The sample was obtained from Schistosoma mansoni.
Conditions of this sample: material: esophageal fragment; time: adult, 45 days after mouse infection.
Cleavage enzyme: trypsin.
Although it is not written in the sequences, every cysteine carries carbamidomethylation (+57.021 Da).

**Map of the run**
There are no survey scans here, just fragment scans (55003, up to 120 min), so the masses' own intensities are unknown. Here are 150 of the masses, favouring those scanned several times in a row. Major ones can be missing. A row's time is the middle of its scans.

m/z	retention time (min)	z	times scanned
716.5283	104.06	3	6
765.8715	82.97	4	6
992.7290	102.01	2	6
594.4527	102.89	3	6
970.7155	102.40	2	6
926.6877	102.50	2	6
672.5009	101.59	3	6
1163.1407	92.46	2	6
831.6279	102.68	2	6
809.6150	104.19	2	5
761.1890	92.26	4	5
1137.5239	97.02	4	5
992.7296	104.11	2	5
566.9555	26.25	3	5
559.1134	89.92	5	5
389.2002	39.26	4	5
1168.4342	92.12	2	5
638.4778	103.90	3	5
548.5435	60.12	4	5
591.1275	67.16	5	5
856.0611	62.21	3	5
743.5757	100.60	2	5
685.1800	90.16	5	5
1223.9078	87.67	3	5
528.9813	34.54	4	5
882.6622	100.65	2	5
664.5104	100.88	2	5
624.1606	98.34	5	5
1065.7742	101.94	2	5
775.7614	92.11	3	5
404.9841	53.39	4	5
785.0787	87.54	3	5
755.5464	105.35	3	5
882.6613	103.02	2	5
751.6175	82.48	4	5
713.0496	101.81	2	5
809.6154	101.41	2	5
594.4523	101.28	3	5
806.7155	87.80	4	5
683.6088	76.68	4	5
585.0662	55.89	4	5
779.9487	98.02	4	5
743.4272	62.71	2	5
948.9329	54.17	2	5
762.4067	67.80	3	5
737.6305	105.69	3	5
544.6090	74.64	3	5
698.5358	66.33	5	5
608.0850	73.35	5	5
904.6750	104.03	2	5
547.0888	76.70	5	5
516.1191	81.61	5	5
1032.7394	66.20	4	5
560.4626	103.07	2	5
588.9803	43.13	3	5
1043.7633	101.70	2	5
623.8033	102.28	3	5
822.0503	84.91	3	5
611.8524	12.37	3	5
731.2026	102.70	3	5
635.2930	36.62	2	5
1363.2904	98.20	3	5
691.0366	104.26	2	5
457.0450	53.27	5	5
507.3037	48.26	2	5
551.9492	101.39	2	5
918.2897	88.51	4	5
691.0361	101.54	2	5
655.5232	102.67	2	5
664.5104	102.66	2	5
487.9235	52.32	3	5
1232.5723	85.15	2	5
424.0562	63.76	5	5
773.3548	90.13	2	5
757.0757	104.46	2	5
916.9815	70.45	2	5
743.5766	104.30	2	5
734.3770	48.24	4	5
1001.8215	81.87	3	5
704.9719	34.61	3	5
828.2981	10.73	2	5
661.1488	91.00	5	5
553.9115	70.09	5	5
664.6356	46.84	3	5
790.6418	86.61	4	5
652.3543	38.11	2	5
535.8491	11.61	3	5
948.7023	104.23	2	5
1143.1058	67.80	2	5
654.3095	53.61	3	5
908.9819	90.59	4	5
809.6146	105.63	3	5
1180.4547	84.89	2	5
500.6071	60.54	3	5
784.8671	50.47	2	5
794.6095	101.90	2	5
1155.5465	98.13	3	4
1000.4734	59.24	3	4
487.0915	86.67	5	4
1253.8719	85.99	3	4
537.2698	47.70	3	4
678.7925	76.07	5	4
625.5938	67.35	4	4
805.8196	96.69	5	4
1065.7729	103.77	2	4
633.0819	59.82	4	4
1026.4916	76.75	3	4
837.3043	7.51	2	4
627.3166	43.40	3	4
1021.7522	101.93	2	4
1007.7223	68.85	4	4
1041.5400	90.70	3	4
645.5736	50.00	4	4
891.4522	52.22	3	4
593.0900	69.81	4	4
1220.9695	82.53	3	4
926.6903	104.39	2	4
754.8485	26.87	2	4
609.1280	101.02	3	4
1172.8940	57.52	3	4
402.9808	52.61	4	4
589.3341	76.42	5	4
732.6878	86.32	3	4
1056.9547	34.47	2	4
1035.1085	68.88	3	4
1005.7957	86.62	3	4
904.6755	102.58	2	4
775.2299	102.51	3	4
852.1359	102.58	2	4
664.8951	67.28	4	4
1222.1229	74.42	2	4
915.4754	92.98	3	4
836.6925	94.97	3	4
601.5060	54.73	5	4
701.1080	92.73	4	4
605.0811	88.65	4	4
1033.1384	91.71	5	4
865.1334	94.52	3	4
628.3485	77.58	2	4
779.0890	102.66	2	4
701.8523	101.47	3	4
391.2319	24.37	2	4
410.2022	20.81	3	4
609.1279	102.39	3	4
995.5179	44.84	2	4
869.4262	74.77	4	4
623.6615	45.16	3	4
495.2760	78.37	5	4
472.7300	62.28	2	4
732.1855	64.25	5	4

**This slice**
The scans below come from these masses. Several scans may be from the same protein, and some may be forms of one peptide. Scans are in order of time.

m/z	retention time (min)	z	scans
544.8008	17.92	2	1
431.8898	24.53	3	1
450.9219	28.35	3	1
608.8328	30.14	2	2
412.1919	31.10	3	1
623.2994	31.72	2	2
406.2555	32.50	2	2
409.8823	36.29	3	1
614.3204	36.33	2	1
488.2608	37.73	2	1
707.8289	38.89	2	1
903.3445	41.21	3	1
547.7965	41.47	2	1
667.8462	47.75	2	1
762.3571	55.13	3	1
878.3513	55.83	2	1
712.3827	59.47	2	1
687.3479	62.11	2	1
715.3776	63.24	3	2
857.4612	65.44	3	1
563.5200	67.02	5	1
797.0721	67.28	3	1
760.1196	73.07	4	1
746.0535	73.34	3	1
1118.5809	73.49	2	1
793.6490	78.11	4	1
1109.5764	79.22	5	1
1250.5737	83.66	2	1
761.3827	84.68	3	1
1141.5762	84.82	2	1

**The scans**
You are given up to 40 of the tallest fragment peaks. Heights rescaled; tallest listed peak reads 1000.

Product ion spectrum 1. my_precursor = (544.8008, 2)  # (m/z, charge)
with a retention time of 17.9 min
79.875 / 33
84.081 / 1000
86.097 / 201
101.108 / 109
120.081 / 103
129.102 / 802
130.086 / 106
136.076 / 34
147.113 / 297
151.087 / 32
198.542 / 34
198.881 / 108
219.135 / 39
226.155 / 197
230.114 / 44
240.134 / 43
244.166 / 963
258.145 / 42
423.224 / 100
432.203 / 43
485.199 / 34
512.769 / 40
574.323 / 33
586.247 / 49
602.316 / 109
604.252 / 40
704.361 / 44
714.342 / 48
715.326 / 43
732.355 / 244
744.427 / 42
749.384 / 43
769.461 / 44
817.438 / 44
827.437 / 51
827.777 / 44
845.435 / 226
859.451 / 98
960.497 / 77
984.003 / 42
Peptide call: KTDTQSAIPK 99%
Protein: Large ribosomal subunit protein uL30 (A0A3Q0KJS8)
Assignments:
84.081  imm(K-NH3)
86.097  imm(L/I)
101.108  a_1
129.102  y_1-H2O
130.086  y_1-NH3
147.113  y_1
226.155  y_2-H2O
230.114  int TQ
244.166  y_2
423.224  b_8^2+
704.361  a_7
714.342  b_7-H2O
715.326  b_7-NH3
732.355  b_7
744.427  y_7
817.438  a_8
845.435  b_8
859.451  y_8
960.497  y_9

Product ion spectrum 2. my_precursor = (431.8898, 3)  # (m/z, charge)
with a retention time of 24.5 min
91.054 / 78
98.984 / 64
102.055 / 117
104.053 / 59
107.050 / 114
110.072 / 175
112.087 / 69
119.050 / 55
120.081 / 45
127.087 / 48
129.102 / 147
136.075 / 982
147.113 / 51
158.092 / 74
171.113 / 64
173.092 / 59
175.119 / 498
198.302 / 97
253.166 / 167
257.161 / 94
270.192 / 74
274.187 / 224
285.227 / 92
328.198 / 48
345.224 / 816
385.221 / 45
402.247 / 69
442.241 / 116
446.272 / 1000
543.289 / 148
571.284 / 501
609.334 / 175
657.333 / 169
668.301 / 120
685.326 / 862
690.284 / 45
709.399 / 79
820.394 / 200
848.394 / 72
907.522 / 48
Peptide call: IRDGENYTAVR 99%
Protein: Ubiquitin carboxyl-terminal hydrolase 7 (A0A3Q0KIU5)
Assignments:
102.055  imm(E)
112.087  imm(R-NH3)
127.087  b_2-NH3^2+
136.075  imm(Y)
158.092  y_1-NH3
171.113  int AV
173.092  int TA
175.119  y_1
253.166  b_2-NH3
257.161  y_2-NH3
270.192  b_2
274.187  y_2
328.198  y_3-NH3
345.224  y_3
385.221  b_3
442.241  b_4
446.272  y_4
543.289  a_5
571.284  b_5
609.334  y_5
657.333  a_6
668.301  b_6-NH3
685.326  b_6
820.394  a_7
848.394  b_7

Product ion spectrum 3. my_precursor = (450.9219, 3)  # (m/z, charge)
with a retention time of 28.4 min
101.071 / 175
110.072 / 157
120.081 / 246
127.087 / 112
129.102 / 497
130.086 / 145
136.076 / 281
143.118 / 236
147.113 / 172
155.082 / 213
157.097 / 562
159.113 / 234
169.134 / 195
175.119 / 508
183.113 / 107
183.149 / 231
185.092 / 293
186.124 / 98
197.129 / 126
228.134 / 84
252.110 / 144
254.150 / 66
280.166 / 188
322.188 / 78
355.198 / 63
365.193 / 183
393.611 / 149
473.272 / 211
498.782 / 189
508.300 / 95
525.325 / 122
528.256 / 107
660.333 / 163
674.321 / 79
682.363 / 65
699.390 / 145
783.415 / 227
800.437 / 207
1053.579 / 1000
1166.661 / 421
Peptide call: SPLGPVTSSPPRR 99%
Protein: Ubiquitin carboxyl-terminal hydrolase 7 (A0A3Q0KIU5)
Assignments:
127.087  int GP-CO
155.082  int GP
157.097  a_2
169.134  int PV-CO
175.119  y_1
185.092  b_2
197.129  int PV
254.150  int GPV
280.166  b_3-H2O
355.198  b_4
498.782  y_9^2+
508.300  y_4-NH3
525.325  y_4
682.363  y_6-NH3
699.390  y_6
783.415  y_7-NH3
800.437  y_7
1053.579  y_10
1166.661  y_11

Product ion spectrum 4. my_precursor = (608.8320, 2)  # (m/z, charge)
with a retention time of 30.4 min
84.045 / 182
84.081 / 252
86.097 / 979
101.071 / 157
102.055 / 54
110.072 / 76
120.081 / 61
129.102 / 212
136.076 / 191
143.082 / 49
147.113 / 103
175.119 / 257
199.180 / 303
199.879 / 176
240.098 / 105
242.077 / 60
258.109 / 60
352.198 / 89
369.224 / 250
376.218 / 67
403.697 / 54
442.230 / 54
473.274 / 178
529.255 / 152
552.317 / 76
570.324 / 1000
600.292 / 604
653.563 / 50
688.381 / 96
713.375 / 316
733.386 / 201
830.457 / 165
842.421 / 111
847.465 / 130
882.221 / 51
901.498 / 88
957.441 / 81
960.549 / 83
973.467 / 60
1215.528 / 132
Peptide call: IIQEYPPTQK 99%
Protein: Ubiquitin carboxyl-terminal hydrolase 7 (A0A3Q0KIU5)
Assignments:
84.045  imm(E-H2O)
84.081  imm(K-NH3)
86.097  imm(L/I)
101.071  imm(Q)
102.055  imm(E)
129.102  y_1-H2O
136.076  imm(Y)
147.113  y_1
199.180  a_2
240.098  int QE-H2O
258.109  int QE
376.218  y_3
473.274  y_4
552.317  y_5-H2O
570.324  y_5
733.386  y_6
973.467  y_8-NH3
Probably co-isolated: DGSDEIACPPR, 2+, precursor 608.77. Ions: y_1 175.119, y_3 369.224, y_4 529.255, y_5 600.292, y_6 713.375, y_7 842.421, y_8 957.441

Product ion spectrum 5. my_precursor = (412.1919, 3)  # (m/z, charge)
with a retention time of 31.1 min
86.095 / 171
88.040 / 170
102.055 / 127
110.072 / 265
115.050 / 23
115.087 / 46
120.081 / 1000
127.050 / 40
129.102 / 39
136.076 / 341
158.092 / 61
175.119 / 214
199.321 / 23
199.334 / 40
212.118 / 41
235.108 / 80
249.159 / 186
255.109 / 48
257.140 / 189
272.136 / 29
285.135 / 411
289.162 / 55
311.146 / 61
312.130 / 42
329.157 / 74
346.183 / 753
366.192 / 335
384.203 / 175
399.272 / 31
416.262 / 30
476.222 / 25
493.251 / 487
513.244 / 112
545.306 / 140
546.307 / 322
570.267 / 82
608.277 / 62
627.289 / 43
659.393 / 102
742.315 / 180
Peptide call: HFVEGGDFGNR 99%
Protein: Large ribosomal subunit protein uL30 (A0A3Q0KJS8)
Assignments:
88.040  imm(D)
102.055  imm(E)
110.072  imm(H)
115.050  int GG
120.081  imm(F)
158.092  y_1-NH3
175.119  y_1
257.140  a_2
272.136  y_2-NH3
285.135  b_2
289.162  y_2
329.157  y_3-NH3
346.183  y_3
366.192  b_3-H2O
384.203  b_3
476.222  y_4-NH3
493.251  y_4
513.244  b_4
570.267  b_5
608.277  y_5
627.289  b_6
742.315  b_7

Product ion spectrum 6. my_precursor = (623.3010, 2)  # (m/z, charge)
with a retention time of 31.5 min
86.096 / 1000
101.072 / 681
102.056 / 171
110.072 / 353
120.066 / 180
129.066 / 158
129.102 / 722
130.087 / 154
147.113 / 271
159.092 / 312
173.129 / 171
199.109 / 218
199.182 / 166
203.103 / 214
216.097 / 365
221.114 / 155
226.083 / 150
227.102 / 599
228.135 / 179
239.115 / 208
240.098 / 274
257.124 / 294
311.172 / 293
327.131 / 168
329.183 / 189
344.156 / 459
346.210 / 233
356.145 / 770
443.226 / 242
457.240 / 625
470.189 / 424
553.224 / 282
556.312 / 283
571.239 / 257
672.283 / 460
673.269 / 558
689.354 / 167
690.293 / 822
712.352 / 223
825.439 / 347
Peptide call: LSQQVPEENTT 99%
Protein: Ndr family, putative (A0A3Q0KBB7)
Assignments:
86.096  imm(L/I)
101.072  imm(Q)
102.056  y_1-H2O
120.066  y_1
173.129  a_2
203.103  y_2-H2O
221.114  y_2
311.172  b_3-H2O
329.183  b_3
344.156  int SQQ
356.145  int PEE
443.226  int SQQV
457.240  b_4
470.189  int PEEN
556.312  b_5
571.239  int PEENT
672.283  y_6-H2O
673.269  y_6-NH3
690.293  y_6

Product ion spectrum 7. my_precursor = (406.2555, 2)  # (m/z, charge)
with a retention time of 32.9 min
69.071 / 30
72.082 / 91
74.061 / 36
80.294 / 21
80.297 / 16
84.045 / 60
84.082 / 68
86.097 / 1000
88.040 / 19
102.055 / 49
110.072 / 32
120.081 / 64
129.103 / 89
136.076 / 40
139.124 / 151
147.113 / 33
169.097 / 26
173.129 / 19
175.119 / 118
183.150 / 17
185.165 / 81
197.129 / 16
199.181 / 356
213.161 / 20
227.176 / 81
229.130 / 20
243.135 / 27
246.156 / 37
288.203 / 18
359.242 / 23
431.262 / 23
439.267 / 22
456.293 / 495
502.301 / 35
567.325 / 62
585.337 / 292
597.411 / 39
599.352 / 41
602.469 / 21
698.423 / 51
Peptide call: IIEPIAR 98%
Protein: Ubiquitin carboxyl-terminal hydrolase 7 (A0A3Q0KIU5)
Assignments:
84.045  imm(E-H2O)
86.097  imm(L/I)
102.055  imm(E)
175.119  y_1
199.181  a_2
227.176  b_2
229.130  y_2-NH3
243.135  int IE
246.156  y_2
359.242  y_3
439.267  y_4-NH3
456.293  y_4
567.325  y_5-H2O
585.337  y_5
698.423  y_6

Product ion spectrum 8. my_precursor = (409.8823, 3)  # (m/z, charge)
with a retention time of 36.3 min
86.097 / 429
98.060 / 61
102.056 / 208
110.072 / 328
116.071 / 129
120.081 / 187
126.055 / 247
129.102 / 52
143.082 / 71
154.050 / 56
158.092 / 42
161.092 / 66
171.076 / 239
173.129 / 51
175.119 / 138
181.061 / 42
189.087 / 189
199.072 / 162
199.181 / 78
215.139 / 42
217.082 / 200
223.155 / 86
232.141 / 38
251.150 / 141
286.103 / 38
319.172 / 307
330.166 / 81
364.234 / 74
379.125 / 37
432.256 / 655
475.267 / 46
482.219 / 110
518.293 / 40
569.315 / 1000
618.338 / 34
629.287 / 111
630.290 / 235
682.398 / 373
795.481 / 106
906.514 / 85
Peptide call: ESSELLHLSGR 99%
Protein: Serine/threonine protein phosphatase 2a regulatory subunit A, putative (G4LUR0)
Assignments:
86.097  imm(L/I)
102.056  a_1
110.072  imm(H)
158.092  y_1-NH3
175.119  y_1
189.087  a_2
199.072  b_2-H2O
217.082  b_2
223.155  int LH-CO
232.141  y_2
251.150  int LH
286.103  b_3-H2O
319.172  y_3
330.166  int SEL
364.234  int LLH
432.256  y_4
569.315  y_5
682.398  y_6
795.481  y_7
906.514  y_8-H2O

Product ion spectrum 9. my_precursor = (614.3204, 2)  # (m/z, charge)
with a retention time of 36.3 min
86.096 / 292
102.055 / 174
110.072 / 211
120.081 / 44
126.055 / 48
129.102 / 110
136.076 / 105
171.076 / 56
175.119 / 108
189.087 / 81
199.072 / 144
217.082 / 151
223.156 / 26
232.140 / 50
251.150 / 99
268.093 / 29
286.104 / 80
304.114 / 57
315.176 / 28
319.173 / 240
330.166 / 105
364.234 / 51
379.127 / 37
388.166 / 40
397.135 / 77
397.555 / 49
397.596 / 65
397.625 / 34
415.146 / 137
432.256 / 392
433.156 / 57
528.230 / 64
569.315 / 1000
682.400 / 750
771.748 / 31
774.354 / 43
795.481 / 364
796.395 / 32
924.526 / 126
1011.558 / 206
Same neutral mass as scan 8, at another charge and at about the same time. Recurring here: that scan's b_2, y_1, y_2, y_3, y_4, y_5, y_6 and y_7.
Peptide call: ESSELLHLSGR 99%
Protein: Serine/threonine protein phosphatase 2a regulatory subunit A, putative (G4LUR0)
Assignments:
86.096  imm(L/I)
102.055  a_1
110.072  imm(H)
175.119  y_1
189.087  a_2
199.072  b_2-H2O
217.082  b_2
223.156  int LH-CO
232.140  y_2
251.150  int LH
286.104  b_3-H2O
304.114  b_3
319.173  y_3
330.166  int SEL
364.234  int LLH
415.146  b_4-H2O
432.256  y_4
433.156  b_4
528.230  b_5-H2O
569.315  y_5
682.400  y_6
795.481  y_7
924.526  y_8
1011.558  y_9

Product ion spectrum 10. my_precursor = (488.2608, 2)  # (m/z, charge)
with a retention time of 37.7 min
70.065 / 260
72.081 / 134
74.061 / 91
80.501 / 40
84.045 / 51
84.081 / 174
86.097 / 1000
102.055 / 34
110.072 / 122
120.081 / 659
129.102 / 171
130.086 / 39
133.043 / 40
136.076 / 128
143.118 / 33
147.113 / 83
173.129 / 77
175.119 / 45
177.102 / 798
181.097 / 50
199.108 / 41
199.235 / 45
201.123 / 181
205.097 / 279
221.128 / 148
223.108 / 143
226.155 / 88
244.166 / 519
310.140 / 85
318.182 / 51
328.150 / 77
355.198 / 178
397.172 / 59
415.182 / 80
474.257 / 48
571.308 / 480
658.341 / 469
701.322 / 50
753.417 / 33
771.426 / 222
Peptide call: GFLSPTEPK 99%
Protein: Ubiquitin carboxyl-terminal hydrolase 7 (A0A3Q0KIU5)
Assignments:
70.065  imm(P)
74.061  imm(T)
84.045  imm(E-H2O)
84.081  imm(K-NH3)
86.097  imm(L/I)
102.055  imm(E)
120.081  imm(F)
129.102  y_1-H2O
130.086  y_1-NH3
147.113  y_1
173.129  int LS-CO
177.102  a_2
181.097  int PT-H2O
199.108  int PT
201.123  int LS
205.097  b_2
226.155  y_2-H2O
244.166  y_2
310.140  int PTE-H2O
318.182  b_3
328.150  int PTE
355.198  y_3-H2O
415.182  int SPTE
474.257  y_4
571.308  y_5
658.341  y_6
753.417  y_7-H2O
771.426  y_7

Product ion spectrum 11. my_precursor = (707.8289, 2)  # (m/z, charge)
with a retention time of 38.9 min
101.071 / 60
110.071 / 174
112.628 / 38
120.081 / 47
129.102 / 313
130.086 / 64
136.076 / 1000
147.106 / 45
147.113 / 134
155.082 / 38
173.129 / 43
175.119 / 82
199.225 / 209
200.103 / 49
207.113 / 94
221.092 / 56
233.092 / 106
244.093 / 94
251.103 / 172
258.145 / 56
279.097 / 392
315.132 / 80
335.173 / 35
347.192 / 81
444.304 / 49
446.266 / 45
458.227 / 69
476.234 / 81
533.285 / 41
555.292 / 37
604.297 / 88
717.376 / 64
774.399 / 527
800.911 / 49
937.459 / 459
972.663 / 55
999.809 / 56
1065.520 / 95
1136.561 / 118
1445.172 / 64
Peptide call: YDAGAYGLQEAEK 99%
Protein: Ubiquitin carboxyl-terminal hydrolase 7 (A0A3Q0KIU5)
Assignments:
101.071  imm(Q)
129.102  y_1-H2O
130.086  y_1-NH3
136.076  imm(Y)
147.113  y_1
200.103  int AGA
221.092  int YG
244.093  int DAG
251.103  a_2
258.145  y_2-H2O
279.097  b_2
315.132  int DAGA
347.192  y_3
458.227  y_4-H2O
476.234  y_4
604.297  y_5
717.376  y_6
774.399  y_7
937.459  y_8
1065.520  y_10
1136.561  y_11

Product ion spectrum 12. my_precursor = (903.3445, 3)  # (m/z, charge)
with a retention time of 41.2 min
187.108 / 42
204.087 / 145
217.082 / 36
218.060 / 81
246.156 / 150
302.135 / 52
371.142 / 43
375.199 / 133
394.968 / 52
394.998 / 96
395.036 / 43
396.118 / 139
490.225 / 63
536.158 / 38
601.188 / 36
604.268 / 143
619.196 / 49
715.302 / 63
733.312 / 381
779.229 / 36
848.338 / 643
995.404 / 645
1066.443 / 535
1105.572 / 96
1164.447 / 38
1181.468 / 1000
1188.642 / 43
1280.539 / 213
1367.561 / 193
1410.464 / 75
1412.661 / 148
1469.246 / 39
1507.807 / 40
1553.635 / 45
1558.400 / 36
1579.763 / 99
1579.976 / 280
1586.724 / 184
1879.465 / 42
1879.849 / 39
Peptide call: GCCGTTCEQTDASVDAFDENDEAR 99%
Protein: Ubiquitin carboxyl-terminal hydrolase 7 (A0A3Q0KIU5)
Assignments:
187.108  int SV
217.082  int TD
218.060  b_2
246.156  y_2
302.135  int SVD
375.199  y_3
490.225  y_4
536.158  b_5
604.268  y_5
619.196  b_6-H2O
715.302  y_6-H2O
733.312  y_6
779.229  b_7-H2O
848.338  y_7
995.404  y_8
1066.443  y_9
1164.447  y_10-NH3
1181.468  y_10
1280.539  y_11
1367.561  y_12
1410.464  b_13-H2O
1553.635  y_14

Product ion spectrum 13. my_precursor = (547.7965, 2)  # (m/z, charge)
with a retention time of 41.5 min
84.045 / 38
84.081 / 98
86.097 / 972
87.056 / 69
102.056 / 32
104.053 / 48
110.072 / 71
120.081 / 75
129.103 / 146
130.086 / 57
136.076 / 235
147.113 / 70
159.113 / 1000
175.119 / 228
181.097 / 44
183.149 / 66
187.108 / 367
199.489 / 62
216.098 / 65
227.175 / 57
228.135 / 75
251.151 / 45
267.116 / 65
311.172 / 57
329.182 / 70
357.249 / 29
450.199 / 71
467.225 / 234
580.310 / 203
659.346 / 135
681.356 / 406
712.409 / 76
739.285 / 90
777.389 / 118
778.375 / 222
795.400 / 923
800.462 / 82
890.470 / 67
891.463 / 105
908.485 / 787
Peptide call: SVINTIYER 99%
Protein: ATP-dependent Clp protease proteolytic subunit (A0A3Q0KVD5)
Assignments:
84.045  imm(E-H2O)
86.097  imm(L/I)
87.056  imm(N)
102.056  imm(E)
136.076  imm(Y)
159.113  a_2
175.119  y_1
187.108  b_2
216.098  int NT
228.135  int IN
311.172  int INT-H2O
329.182  int INT
450.199  y_3-NH3
467.225  y_3
580.310  y_4
681.356  y_5
777.389  y_6-H2O
778.375  y_6-NH3
795.400  y_6
890.470  y_7-H2O
891.463  y_7-NH3
908.485  y_7

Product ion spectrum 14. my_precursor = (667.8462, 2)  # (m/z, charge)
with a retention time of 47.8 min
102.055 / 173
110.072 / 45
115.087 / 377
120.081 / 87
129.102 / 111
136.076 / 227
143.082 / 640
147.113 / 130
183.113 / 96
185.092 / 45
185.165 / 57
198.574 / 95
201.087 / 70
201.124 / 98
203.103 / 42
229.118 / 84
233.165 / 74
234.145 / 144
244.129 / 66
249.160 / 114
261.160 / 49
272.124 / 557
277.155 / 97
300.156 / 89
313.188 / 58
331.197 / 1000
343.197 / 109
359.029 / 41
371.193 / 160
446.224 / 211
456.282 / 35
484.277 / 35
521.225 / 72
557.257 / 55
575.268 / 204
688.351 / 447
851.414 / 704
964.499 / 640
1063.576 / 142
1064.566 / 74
Peptide call: AAEVLYLEDPSK 99%
Protein: Signal recognition particle 9 kDa protein (A0A5K4FD68)
Assignments:
102.055  imm(E)
115.087  a_2
129.102  y_1-H2O
136.076  imm(Y)
143.082  b_2
147.113  y_1
185.092  int PS
201.087  int AE
201.124  int EV-CO
229.118  int EV
234.145  y_2
244.129  a_3
249.160  int LY-CO
272.124  b_3
277.155  int LY
300.156  int AEV
313.188  y_3-H2O
331.197  y_3
343.197  a_4
371.193  b_4
446.224  y_4
456.282  a_5
484.277  b_5
521.225  int YLED
557.257  y_5-H2O
575.268  y_5
688.351  y_6
851.414  y_7
964.499  y_8
1063.576  y_9

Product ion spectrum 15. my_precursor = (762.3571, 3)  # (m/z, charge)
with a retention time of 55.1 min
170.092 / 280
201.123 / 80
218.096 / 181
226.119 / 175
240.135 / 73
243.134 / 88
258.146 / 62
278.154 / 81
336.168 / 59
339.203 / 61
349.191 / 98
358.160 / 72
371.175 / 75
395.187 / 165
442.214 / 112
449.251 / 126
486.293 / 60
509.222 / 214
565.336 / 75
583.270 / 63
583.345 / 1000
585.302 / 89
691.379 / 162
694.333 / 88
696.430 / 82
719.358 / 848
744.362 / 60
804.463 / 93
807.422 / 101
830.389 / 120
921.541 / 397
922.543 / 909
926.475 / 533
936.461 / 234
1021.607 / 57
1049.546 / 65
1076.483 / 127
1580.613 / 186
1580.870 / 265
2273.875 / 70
Peptide call: NMPTHLIELCDNQPLCAMK 99%
Protein: Ubiquitin carboxyl-terminal hydrolase 7 (A0A3Q0KIU5)
Assignments:
218.096  a_2
278.154  y_2
336.168  int PTH
339.203  int QPL
349.191  y_3
371.175  int PLC
442.214  int PLCA
449.251  int PTHL
509.222  y_4
691.379  int PTHLIE
694.333  b_6
719.358  y_6
807.422  b_7
830.389  y_7-NH3
936.461  b_8
1049.546  b_9
1076.483  y_9
Probably co-isolated: GSIEDVPQLPPLEK, 2+, precursor 761.41. Ions: b_3 258.146, y_4 486.293, y_5 583.345, y_6 696.430, y_8 921.541

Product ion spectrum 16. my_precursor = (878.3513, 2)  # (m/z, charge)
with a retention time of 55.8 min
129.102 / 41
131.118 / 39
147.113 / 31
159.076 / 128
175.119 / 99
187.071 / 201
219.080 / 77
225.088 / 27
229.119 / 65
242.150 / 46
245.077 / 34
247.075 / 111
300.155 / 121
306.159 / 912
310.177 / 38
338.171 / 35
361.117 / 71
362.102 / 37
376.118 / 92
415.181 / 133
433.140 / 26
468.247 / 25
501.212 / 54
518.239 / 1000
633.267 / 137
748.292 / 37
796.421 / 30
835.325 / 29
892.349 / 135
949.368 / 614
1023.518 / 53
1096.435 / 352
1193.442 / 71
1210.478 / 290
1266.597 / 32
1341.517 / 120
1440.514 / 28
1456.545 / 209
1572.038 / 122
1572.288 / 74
Peptide call: DAIDMNFGGSDDPDMR 99%
Protein: Ubiquitin carboxyl-terminal hydrolase 7 (A0A3Q0KIU5)
Assignments:
159.076  a_2
175.119  y_1
187.071  b_2
219.080  int DM-CO
229.119  int ID
247.075  int DM
300.155  b_3
306.159  y_2
361.117  int DMN
415.181  b_4
501.212  y_4-NH3
518.239  y_4
633.267  y_5
748.292  y_6
835.325  y_7
892.349  y_8
949.368  y_9
1096.435  y_10
1193.442  y_11-NH3
1210.478  y_11
1341.517  y_12
1456.545  y_13

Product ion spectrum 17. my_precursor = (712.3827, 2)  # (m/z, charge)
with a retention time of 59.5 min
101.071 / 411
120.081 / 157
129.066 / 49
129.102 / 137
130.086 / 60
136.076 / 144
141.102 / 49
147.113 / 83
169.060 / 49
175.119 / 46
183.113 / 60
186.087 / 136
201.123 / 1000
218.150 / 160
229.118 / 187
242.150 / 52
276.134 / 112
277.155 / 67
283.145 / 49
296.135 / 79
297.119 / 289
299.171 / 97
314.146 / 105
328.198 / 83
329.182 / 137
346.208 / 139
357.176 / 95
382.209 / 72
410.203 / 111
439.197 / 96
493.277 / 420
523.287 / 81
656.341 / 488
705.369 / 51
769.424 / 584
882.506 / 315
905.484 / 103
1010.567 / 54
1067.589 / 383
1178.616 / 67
Peptide call: DIQGQILYFQAK 99%
Protein: Ubiquitin carboxyl-terminal hydrolase 7 (A0A3Q0KIU5)
Assignments:
101.071  imm(Q)
120.081  imm(F)
129.102  y_1-H2O
130.086  y_1-NH3
136.076  imm(Y)
147.113  y_1
186.087  int QG
201.123  a_2
218.150  y_2
229.118  b_2
242.150  int IQ
276.134  int FQ
277.155  int LY
299.171  int IQG
314.146  int QGQ
328.198  y_3-H2O
329.182  a_3
346.208  y_3
357.176  b_3
439.197  int YFQ
493.277  y_4
656.341  y_5
769.424  y_6
882.506  y_7
1010.567  y_8
1067.589  y_9
1178.616  y_10-NH3

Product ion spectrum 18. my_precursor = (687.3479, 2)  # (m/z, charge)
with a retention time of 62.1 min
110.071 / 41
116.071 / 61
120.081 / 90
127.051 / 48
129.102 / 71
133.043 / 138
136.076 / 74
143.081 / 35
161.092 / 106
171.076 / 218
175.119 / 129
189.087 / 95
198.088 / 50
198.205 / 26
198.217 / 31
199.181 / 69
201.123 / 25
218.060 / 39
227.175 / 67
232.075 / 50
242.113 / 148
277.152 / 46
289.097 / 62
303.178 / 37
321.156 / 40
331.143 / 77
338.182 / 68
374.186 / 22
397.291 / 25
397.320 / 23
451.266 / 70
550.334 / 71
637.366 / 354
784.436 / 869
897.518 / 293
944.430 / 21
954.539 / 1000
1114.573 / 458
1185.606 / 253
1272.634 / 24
Peptide call: TSACGLFSVIYR 99%
Protein: Serine/threonine protein phosphatase 2a regulatory subunit A, putative (G4LUR0)
Assignments:
120.081  imm(F)
133.043  imm(C(cam))
136.076  imm(Y)
161.092  a_2
171.076  b_2-H2O
175.119  y_1
189.087  b_2
218.060  int CG
232.075  int AC
242.113  b_3-H2O
289.097  int ACG
321.156  y_2-NH3
331.143  int CGL
338.182  y_2
451.266  y_3
550.334  y_4
637.366  y_5
784.436  y_6
897.518  y_7
954.539  y_8
1114.573  y_9
1185.606  y_10
1272.634  y_11

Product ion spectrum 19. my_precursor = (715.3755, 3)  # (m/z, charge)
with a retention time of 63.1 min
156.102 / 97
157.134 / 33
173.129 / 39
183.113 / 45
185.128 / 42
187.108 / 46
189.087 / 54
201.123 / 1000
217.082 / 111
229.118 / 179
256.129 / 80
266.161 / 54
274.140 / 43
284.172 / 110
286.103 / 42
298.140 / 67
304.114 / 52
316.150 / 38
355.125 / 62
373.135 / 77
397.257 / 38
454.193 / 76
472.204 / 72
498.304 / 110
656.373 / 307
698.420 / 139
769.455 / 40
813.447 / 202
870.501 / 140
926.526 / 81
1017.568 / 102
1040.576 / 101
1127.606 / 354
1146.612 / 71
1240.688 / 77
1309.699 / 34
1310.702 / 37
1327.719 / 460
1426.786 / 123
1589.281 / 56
Peptide call: DISESSVVSLSNIDSITLHK 99%
Protein: Ubiquitin carboxyl-terminal hydrolase 7 (A0A3Q0KIU5)
Assignments:
187.108  int SV
189.087  int SE-CO
201.123  a_2
217.082  int SE
229.118  b_2
256.129  int SSV-H2O
266.161  y_2-H2O
274.140  int SSV
284.172  y_2
286.103  int SES-H2O
298.140  b_3-H2O
304.114  int SES
316.150  b_3
397.257  y_3
498.304  y_4
698.420  y_6
813.447  y_7
926.526  y_8
1040.576  y_9
1127.606  y_10
1240.688  y_11
1309.699  y_12-H2O
1310.702  y_12-NH3
1327.719  y_12
1426.786  y_13
Probably co-isolated: ALVEFTLPPSSLR, 2+, precursor 715.41. Ions: b_2 185.128, y_6 656.373, y_7 769.455, y_8 870.501, y_9 1017.568, y_10 1146.612

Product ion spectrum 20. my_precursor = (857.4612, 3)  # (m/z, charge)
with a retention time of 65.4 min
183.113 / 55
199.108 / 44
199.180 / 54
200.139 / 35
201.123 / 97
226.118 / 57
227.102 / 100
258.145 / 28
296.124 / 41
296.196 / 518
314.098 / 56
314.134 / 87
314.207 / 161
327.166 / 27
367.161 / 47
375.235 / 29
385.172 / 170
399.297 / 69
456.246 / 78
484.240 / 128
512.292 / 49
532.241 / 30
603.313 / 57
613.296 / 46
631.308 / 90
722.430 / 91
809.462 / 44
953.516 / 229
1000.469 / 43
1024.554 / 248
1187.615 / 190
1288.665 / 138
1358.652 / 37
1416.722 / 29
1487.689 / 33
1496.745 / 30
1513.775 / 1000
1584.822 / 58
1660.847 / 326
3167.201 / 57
Peptide call: LSLIPESAVFPQTYAGSSPIHSLR 99%
Protein: Ubiquitin carboxyl-terminal hydrolase 7 (A0A3Q0KIU5)
Assignments:
183.113  b_2-H2O
199.108  int PE-CO
201.123  b_2
226.118  int PQ
227.102  int PE
258.145  int SAV
296.124  int PES-H2O
296.196  b_3-H2O
314.134  int PES
314.207  b_3
327.166  int PQT
375.235  y_3
385.172  int PESA
484.240  int PESAV
512.292  y_4
631.308  int PESAVF
722.430  y_6
809.462  y_7
953.516  y_9
1024.554  y_10
1187.615  y_11
1288.665  y_12
1416.722  y_13
1496.745  y_14-NH3
1513.775  y_14
1660.847  y_15

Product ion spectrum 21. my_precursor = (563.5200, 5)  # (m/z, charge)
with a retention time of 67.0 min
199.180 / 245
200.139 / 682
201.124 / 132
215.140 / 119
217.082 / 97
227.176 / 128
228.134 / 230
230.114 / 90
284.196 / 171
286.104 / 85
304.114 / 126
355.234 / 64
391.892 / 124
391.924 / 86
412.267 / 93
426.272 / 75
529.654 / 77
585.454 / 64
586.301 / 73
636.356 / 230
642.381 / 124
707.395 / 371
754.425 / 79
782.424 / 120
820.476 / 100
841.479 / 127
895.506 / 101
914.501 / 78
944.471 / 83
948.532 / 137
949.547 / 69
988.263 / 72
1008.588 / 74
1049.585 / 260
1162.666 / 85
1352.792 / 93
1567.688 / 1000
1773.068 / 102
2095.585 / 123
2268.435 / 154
Peptide call: NLSESLPSLKCPVLLITGALASHHKK 90%
Protein: Ndr family, putative (A0A3Q0KBB7)
Assignments:
200.139  a_2
228.134  b_2
230.114  int TGA
286.104  int SES-H2O
304.114  int SES
412.267  y_3
426.272  int PSLK
586.301  int PSLKC
636.356  y_5
707.395  y_6
820.476  y_7
948.532  y_9
1049.585  y_10
1162.666  y_11

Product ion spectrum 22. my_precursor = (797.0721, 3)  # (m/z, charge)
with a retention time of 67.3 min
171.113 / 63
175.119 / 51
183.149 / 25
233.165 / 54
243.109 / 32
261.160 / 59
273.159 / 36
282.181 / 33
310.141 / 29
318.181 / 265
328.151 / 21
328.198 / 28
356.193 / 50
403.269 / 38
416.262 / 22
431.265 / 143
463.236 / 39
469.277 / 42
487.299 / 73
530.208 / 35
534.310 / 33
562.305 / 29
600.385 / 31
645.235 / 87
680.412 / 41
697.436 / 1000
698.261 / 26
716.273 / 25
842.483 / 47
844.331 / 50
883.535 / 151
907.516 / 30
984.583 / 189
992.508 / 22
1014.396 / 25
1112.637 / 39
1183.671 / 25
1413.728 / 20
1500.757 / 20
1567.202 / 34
Peptide call: AVFLMPTESDDAQTSVPLALQR 99%
Protein: Ubiquitin carboxyl-terminal hydrolase 7 (A0A3Q0KIU5)
Assignments:
171.113  b_2
175.119  y_1
233.165  int FL-CO
261.160  int FL
282.181  int PLA
310.141  int PTE-H2O
318.181  b_3
328.151  int PTE
403.269  a_4
416.262  y_3
431.265  b_4
487.299  y_4
530.208  int PTESD
534.310  a_5
562.305  b_5
600.385  y_5
645.235  int PTESDD
680.412  y_6-NH3
697.436  y_6
883.535  y_8
984.583  y_9
1112.637  y_10
1183.671  y_11
1413.728  y_13
1500.757  y_14

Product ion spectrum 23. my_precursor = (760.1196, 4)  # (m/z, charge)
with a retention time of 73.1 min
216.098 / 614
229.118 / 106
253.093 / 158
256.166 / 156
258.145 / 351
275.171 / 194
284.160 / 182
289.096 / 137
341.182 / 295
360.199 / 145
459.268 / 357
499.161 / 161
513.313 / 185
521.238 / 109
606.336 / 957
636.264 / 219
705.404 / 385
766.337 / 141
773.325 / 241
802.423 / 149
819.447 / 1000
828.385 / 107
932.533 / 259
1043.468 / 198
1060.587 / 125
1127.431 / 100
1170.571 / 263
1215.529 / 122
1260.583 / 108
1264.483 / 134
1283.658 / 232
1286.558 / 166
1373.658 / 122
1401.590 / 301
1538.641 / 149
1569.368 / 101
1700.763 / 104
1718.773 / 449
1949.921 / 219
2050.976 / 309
Peptide call: (ac)-AGIGMANETHHVIDTEVCQLNVFVQGR 90%
Protein: Ndr family, putative (A0A3Q0KBB7)
Assignments:
229.118  int ID
256.166  a_3
284.160  b_3
289.096  int CQ
341.182  b_4
360.199  y_3
459.268  y_4
606.336  y_5
705.404  y_6
802.423  y_7-NH3
819.447  y_7
932.533  y_8
1060.587  y_9
1260.583  b_12
1373.658  b_13
1700.763  b_16-H2O
1718.773  b_16
Probably co-isolated: SQLEAERDNLASALHDAEEALHDMDQK, 4+, precursor 759.85. Ions: b_2 216.098, y_2 275.171, y_4 521.238, y_5 636.264, y_6 773.325, b_9 1043.468, y_10 1215.529, y_12 1401.590

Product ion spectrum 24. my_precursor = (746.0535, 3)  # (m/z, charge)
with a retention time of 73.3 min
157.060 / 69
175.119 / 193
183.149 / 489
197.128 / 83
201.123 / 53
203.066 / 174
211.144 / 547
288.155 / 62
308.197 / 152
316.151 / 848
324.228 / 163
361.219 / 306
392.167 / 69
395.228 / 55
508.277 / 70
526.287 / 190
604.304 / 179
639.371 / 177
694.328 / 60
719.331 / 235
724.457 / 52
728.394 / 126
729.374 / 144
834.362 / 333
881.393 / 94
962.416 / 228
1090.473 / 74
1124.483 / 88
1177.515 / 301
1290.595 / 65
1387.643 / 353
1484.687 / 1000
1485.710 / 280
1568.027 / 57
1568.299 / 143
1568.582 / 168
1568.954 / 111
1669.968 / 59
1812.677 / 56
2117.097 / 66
Peptide call: SDLLPLLPPLSQQDDQDSVR 99%
Protein: Serine/threonine protein phosphatase 2a regulatory subunit A, putative (G4LUR0)
Assignments:
175.119  y_1
183.149  int LP-CO
201.123  int LS
203.066  b_2
211.144  int LP
288.155  a_3
308.197  int LPP
316.151  b_3
324.228  int LLP
361.219  y_3
395.228  int PPLS
508.277  b_5-H2O
526.287  b_5
604.304  y_5
639.371  b_6
694.328  y_12^2+
719.331  y_6
834.362  y_7
962.416  y_8
1090.473  y_9
1177.515  y_10
1290.595  y_11
1387.643  y_12
1484.687  y_13

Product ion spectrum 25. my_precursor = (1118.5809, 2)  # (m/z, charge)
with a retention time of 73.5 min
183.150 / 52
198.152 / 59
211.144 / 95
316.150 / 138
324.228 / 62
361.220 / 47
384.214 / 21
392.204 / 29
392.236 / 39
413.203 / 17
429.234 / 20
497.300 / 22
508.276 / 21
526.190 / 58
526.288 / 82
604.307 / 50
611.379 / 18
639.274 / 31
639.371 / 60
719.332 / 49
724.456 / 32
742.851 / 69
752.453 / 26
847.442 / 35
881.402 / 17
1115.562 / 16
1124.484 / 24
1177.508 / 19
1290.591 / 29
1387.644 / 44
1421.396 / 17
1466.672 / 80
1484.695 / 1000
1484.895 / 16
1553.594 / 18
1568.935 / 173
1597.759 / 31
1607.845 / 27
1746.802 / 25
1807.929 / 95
Same neutral mass as scan 24, at another charge and at about the same time. The peaks in common include scan 24's b_6, y_3, y_5, y_6, y_10, y_11, y_12 and y_13.
Peptide call: SDLLPLLPPLSQQDDQDSVR 99%
Protein: Serine/threonine protein phosphatase 2a regulatory subunit A, putative (G4LUR0)
Assignments:
183.150  int LP-CO
211.144  int LP
316.150  b_3
324.228  int LLP
361.220  y_3
429.234  b_4
508.276  b_5-H2O
526.288  b_5
604.307  y_5
611.379  a_6
639.371  b_6
719.332  y_6
724.456  a_7
742.851  y_13^2+
752.453  b_7
1177.508  y_10
1290.591  y_11
1387.644  y_12
1484.695  y_13
1807.929  y_16

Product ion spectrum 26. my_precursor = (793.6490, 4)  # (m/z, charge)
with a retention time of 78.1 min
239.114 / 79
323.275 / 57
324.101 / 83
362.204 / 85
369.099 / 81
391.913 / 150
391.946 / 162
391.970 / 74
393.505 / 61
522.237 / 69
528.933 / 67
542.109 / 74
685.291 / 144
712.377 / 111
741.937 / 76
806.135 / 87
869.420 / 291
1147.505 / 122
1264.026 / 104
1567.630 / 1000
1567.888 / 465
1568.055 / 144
Peptide call: HTGFVGLKNQGATCYLNSLLQALYCTNK 60%
Protein: Ubiquitin carboxyl-terminal hydrolase 7 (A0A3Q0KIU5), if the peptide is right
Assignments:
239.114  b_2
362.204  y_3
522.237  y_4
685.291  y_5
712.377  b_7
869.420  y_7

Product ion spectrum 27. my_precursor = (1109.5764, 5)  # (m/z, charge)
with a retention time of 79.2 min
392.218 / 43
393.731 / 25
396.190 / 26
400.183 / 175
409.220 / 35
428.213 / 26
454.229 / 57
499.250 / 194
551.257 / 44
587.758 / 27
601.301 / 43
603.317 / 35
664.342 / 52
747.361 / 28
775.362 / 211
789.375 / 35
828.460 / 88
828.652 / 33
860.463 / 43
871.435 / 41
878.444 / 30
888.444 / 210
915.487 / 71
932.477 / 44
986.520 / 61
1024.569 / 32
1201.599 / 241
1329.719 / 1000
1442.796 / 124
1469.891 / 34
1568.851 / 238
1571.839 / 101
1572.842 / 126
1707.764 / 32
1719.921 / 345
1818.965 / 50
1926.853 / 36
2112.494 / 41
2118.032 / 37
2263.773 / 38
Peptide call: no confident match

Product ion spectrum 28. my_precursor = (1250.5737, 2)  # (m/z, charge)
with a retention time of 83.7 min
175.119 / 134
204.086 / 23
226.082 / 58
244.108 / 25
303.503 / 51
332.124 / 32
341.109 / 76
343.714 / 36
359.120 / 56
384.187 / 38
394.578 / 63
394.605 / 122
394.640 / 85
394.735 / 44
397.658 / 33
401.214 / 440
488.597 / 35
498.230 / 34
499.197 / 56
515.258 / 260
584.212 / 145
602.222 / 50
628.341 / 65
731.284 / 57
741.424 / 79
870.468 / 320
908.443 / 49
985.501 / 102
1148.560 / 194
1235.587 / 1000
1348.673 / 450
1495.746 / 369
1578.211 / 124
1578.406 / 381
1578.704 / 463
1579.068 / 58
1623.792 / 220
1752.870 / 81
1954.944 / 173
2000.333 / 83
Peptide call: ENDWGFQQFISYDELLNPER 99%
Protein: Ubiquitin carboxyl-terminal hydrolase 7 (A0A3Q0KIU5)
Assignments:
175.119  y_1
226.082  b_2-H2O
244.108  int WG
341.109  b_3-H2O
359.120  b_3
384.187  y_3-NH3
401.214  y_3
498.230  y_4-NH3
515.258  y_4
584.212  b_5-H2O
602.222  b_5
628.341  y_5
731.284  b_6-H2O
741.424  y_6
870.468  y_7
985.501  y_8
1148.560  y_9
1235.587  y_10
1348.673  y_11
1495.746  y_12
1623.792  y_13

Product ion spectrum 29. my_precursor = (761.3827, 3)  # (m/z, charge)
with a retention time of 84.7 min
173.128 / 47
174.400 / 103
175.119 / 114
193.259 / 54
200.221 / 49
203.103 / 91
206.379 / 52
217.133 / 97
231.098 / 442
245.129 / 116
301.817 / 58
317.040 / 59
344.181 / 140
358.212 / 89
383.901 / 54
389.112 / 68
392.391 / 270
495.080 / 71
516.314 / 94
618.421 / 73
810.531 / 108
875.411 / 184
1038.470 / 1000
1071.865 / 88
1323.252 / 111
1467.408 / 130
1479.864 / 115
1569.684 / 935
Peptide call: TELIPFLTDTIYDEDEVLR 90%
Protein: Serine/threonine protein phosphatase 2a regulatory subunit A, putative (G4LUR0)
Assignments:
175.119  y_1
203.103  a_2
217.133  int PF-CO
231.098  b_2
245.129  int PF
344.181  b_3
358.212  int IPF
516.314  y_4
875.411  y_7
1038.470  y_8

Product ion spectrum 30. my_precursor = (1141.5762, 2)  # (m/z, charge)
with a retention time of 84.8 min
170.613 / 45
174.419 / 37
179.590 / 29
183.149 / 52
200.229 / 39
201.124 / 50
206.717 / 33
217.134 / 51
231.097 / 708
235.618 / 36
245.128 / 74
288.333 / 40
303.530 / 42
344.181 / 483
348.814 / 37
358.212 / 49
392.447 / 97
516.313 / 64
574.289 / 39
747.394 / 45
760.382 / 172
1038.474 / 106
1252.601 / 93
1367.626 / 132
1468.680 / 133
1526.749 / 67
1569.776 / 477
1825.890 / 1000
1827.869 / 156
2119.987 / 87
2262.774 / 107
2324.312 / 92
The same neutral mass as scan 29, at another charge and at about the same time. Shared peaks include that scan's b_2, b_3, y_4 and y_8.
Peptide call: TELIPFLTDTIYDEDEVLR 99%
Protein: Serine/threonine protein phosphatase 2a regulatory subunit A, putative (G4LUR0)
Assignments:
217.134  int PF-CO
231.097  b_2
245.128  int PF
344.181  b_3
358.212  int IPF
516.313  y_4
574.289  int PFLTD
760.382  y_6
1038.474  y_8
1252.601  y_10
1367.626  y_11
1468.680  y_12
1825.890  y_15

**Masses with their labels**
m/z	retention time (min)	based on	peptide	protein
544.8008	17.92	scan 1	KTDTQSAIPK	Large ribosomal subunit protein uL30 (A0A3Q0KJS8)
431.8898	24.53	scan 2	IRDGENYTAVR	Ubiquitin carboxyl-terminal hydrolase 7 (A0A3Q0KIU5)
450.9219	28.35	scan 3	SPLGPVTSSPPRR	Ubiquitin carboxyl-terminal hydrolase 7 (A0A3Q0KIU5)
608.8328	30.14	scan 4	IIQEYPPTQK	Ubiquitin carboxyl-terminal hydrolase 7 (A0A3Q0KIU5)
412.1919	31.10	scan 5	HFVEGGDFGNR	Large ribosomal subunit protein uL30 (A0A3Q0KJS8)
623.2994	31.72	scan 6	LSQQVPEENTT	Ndr family, putative (A0A3Q0KBB7)
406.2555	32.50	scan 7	IIEPIAR	Ubiquitin carboxyl-terminal hydrolase 7 (A0A3Q0KIU5)
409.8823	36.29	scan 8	ESSELLHLSGR	Serine/threonine protein phosphatase 2a regulatory subunit A, putative (G4LUR0)
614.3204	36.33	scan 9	ESSELLHLSGR	Serine/threonine protein phosphatase 2a regulatory subunit A, putative (G4LUR0)
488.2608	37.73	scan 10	GFLSPTEPK	Ubiquitin carboxyl-terminal hydrolase 7 (A0A3Q0KIU5)
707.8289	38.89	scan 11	YDAGAYGLQEAEK	Ubiquitin carboxyl-terminal hydrolase 7 (A0A3Q0KIU5)
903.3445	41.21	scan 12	GCCGTTCEQTDASVDAFDENDEAR	Ubiquitin carboxyl-terminal hydrolase 7 (A0A3Q0KIU5)
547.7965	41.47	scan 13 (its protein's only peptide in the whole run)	SVINTIYER	ATP-dependent Clp protease proteolytic subunit (A0A3Q0KVD5) (rests on one peptide)
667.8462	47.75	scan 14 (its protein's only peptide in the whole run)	AAEVLYLEDPSK	Signal recognition particle 9 kDa protein (A0A5K4FD68) (rests on one peptide)
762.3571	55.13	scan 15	NMPTHLIELCDNQPLCAMK	Ubiquitin carboxyl-terminal hydrolase 7 (A0A3Q0KIU5)
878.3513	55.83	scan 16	DAIDMNFGGSDDPDMR	Ubiquitin carboxyl-terminal hydrolase 7 (A0A3Q0KIU5)
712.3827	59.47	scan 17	DIQGQILYFQAK	Ubiquitin carboxyl-terminal hydrolase 7 (A0A3Q0KIU5)
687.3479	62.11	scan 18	TSACGLFSVIYR	Serine/threonine protein phosphatase 2a regulatory subunit A, putative (G4LUR0)
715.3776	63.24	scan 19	DISESSVVSLSNIDSITLHK	Ubiquitin carboxyl-terminal hydrolase 7 (A0A3Q0KIU5)
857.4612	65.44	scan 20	LSLIPESAVFPQTYAGSSPIHSLR	Ubiquitin carboxyl-terminal hydrolase 7 (A0A3Q0KIU5)
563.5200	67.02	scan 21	NLSESLPSLKCPVLLITGALASHHKK	Ndr family, putative (A0A3Q0KBB7)
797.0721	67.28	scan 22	AVFLMPTESDDAQTSVPLALQR	Ubiquitin carboxyl-terminal hydrolase 7 (A0A3Q0KIU5)
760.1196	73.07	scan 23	(ac)-AGIGMANETHHVIDTEVCQLNVFVQGR	Ndr family, putative (A0A3Q0KBB7)
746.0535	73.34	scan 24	SDLLPLLPPLSQQDDQDSVR	Serine/threonine protein phosphatase 2a regulatory subunit A, putative (G4LUR0)
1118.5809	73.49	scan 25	SDLLPLLPPLSQQDDQDSVR	Serine/threonine protein phosphatase 2a regulatory subunit A, putative (G4LUR0)
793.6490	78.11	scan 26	HTGFVGLKNQGATCYLNSLLQALYCTNK (uncertain)	Ubiquitin carboxyl-terminal hydrolase 7 (A0A3Q0KIU5), if the peptide is right
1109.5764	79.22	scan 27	unlabelled	-
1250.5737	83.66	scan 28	ENDWGFQQFISYDELLNPER	Ubiquitin carboxyl-terminal hydrolase 7 (A0A3Q0KIU5)
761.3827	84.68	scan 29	TELIPFLTDTIYDEDEVLR	Serine/threonine protein phosphatase 2a regulatory subunit A, putative (G4LUR0)
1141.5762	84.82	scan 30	TELIPFLTDTIYDEDEVLR	Serine/threonine protein phosphatase 2a regulatory subunit A, putative (G4LUR0)

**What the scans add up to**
- Scans 1 and 5: 2 peptides of Large ribosomal subunit protein uL30 (A0A3Q0KJS8). These scans cover residues 6-15 and 230-240 of its 252 residues.
- Scans 2, 3, 4, 7, 10, 11, 12, 15, 16, 17, 19, 20, 22 and 28: 14 peptides of Ubiquitin carboxyl-terminal hydrolase 7 (A0A3Q0KIU5). These scans cover residues 69-92, 192-220, 275-296, 413-425, 523-538, 661-679, 739-745, 784-795, 868-887, 1165-1177, 1252-1285 and 1324-1334 of its 1412 residues. Scan 26 may belong here too.
- Scans 6, 21 and 23: 3 peptides of Ndr family, putative (A0A3Q0KBB7). These scans cover residues 2-28, 223-248 and 337-347 of its 347 residues.
- Scans 8, 9, 18, 24, 25, 29 and 30: 4 peptides of Serine/threonine protein phosphatase 2a regulatory subunit A, putative (G4LUR0). These scans cover residues 49-67, 145-156, 203-222 and 584-594 of its 594 residues.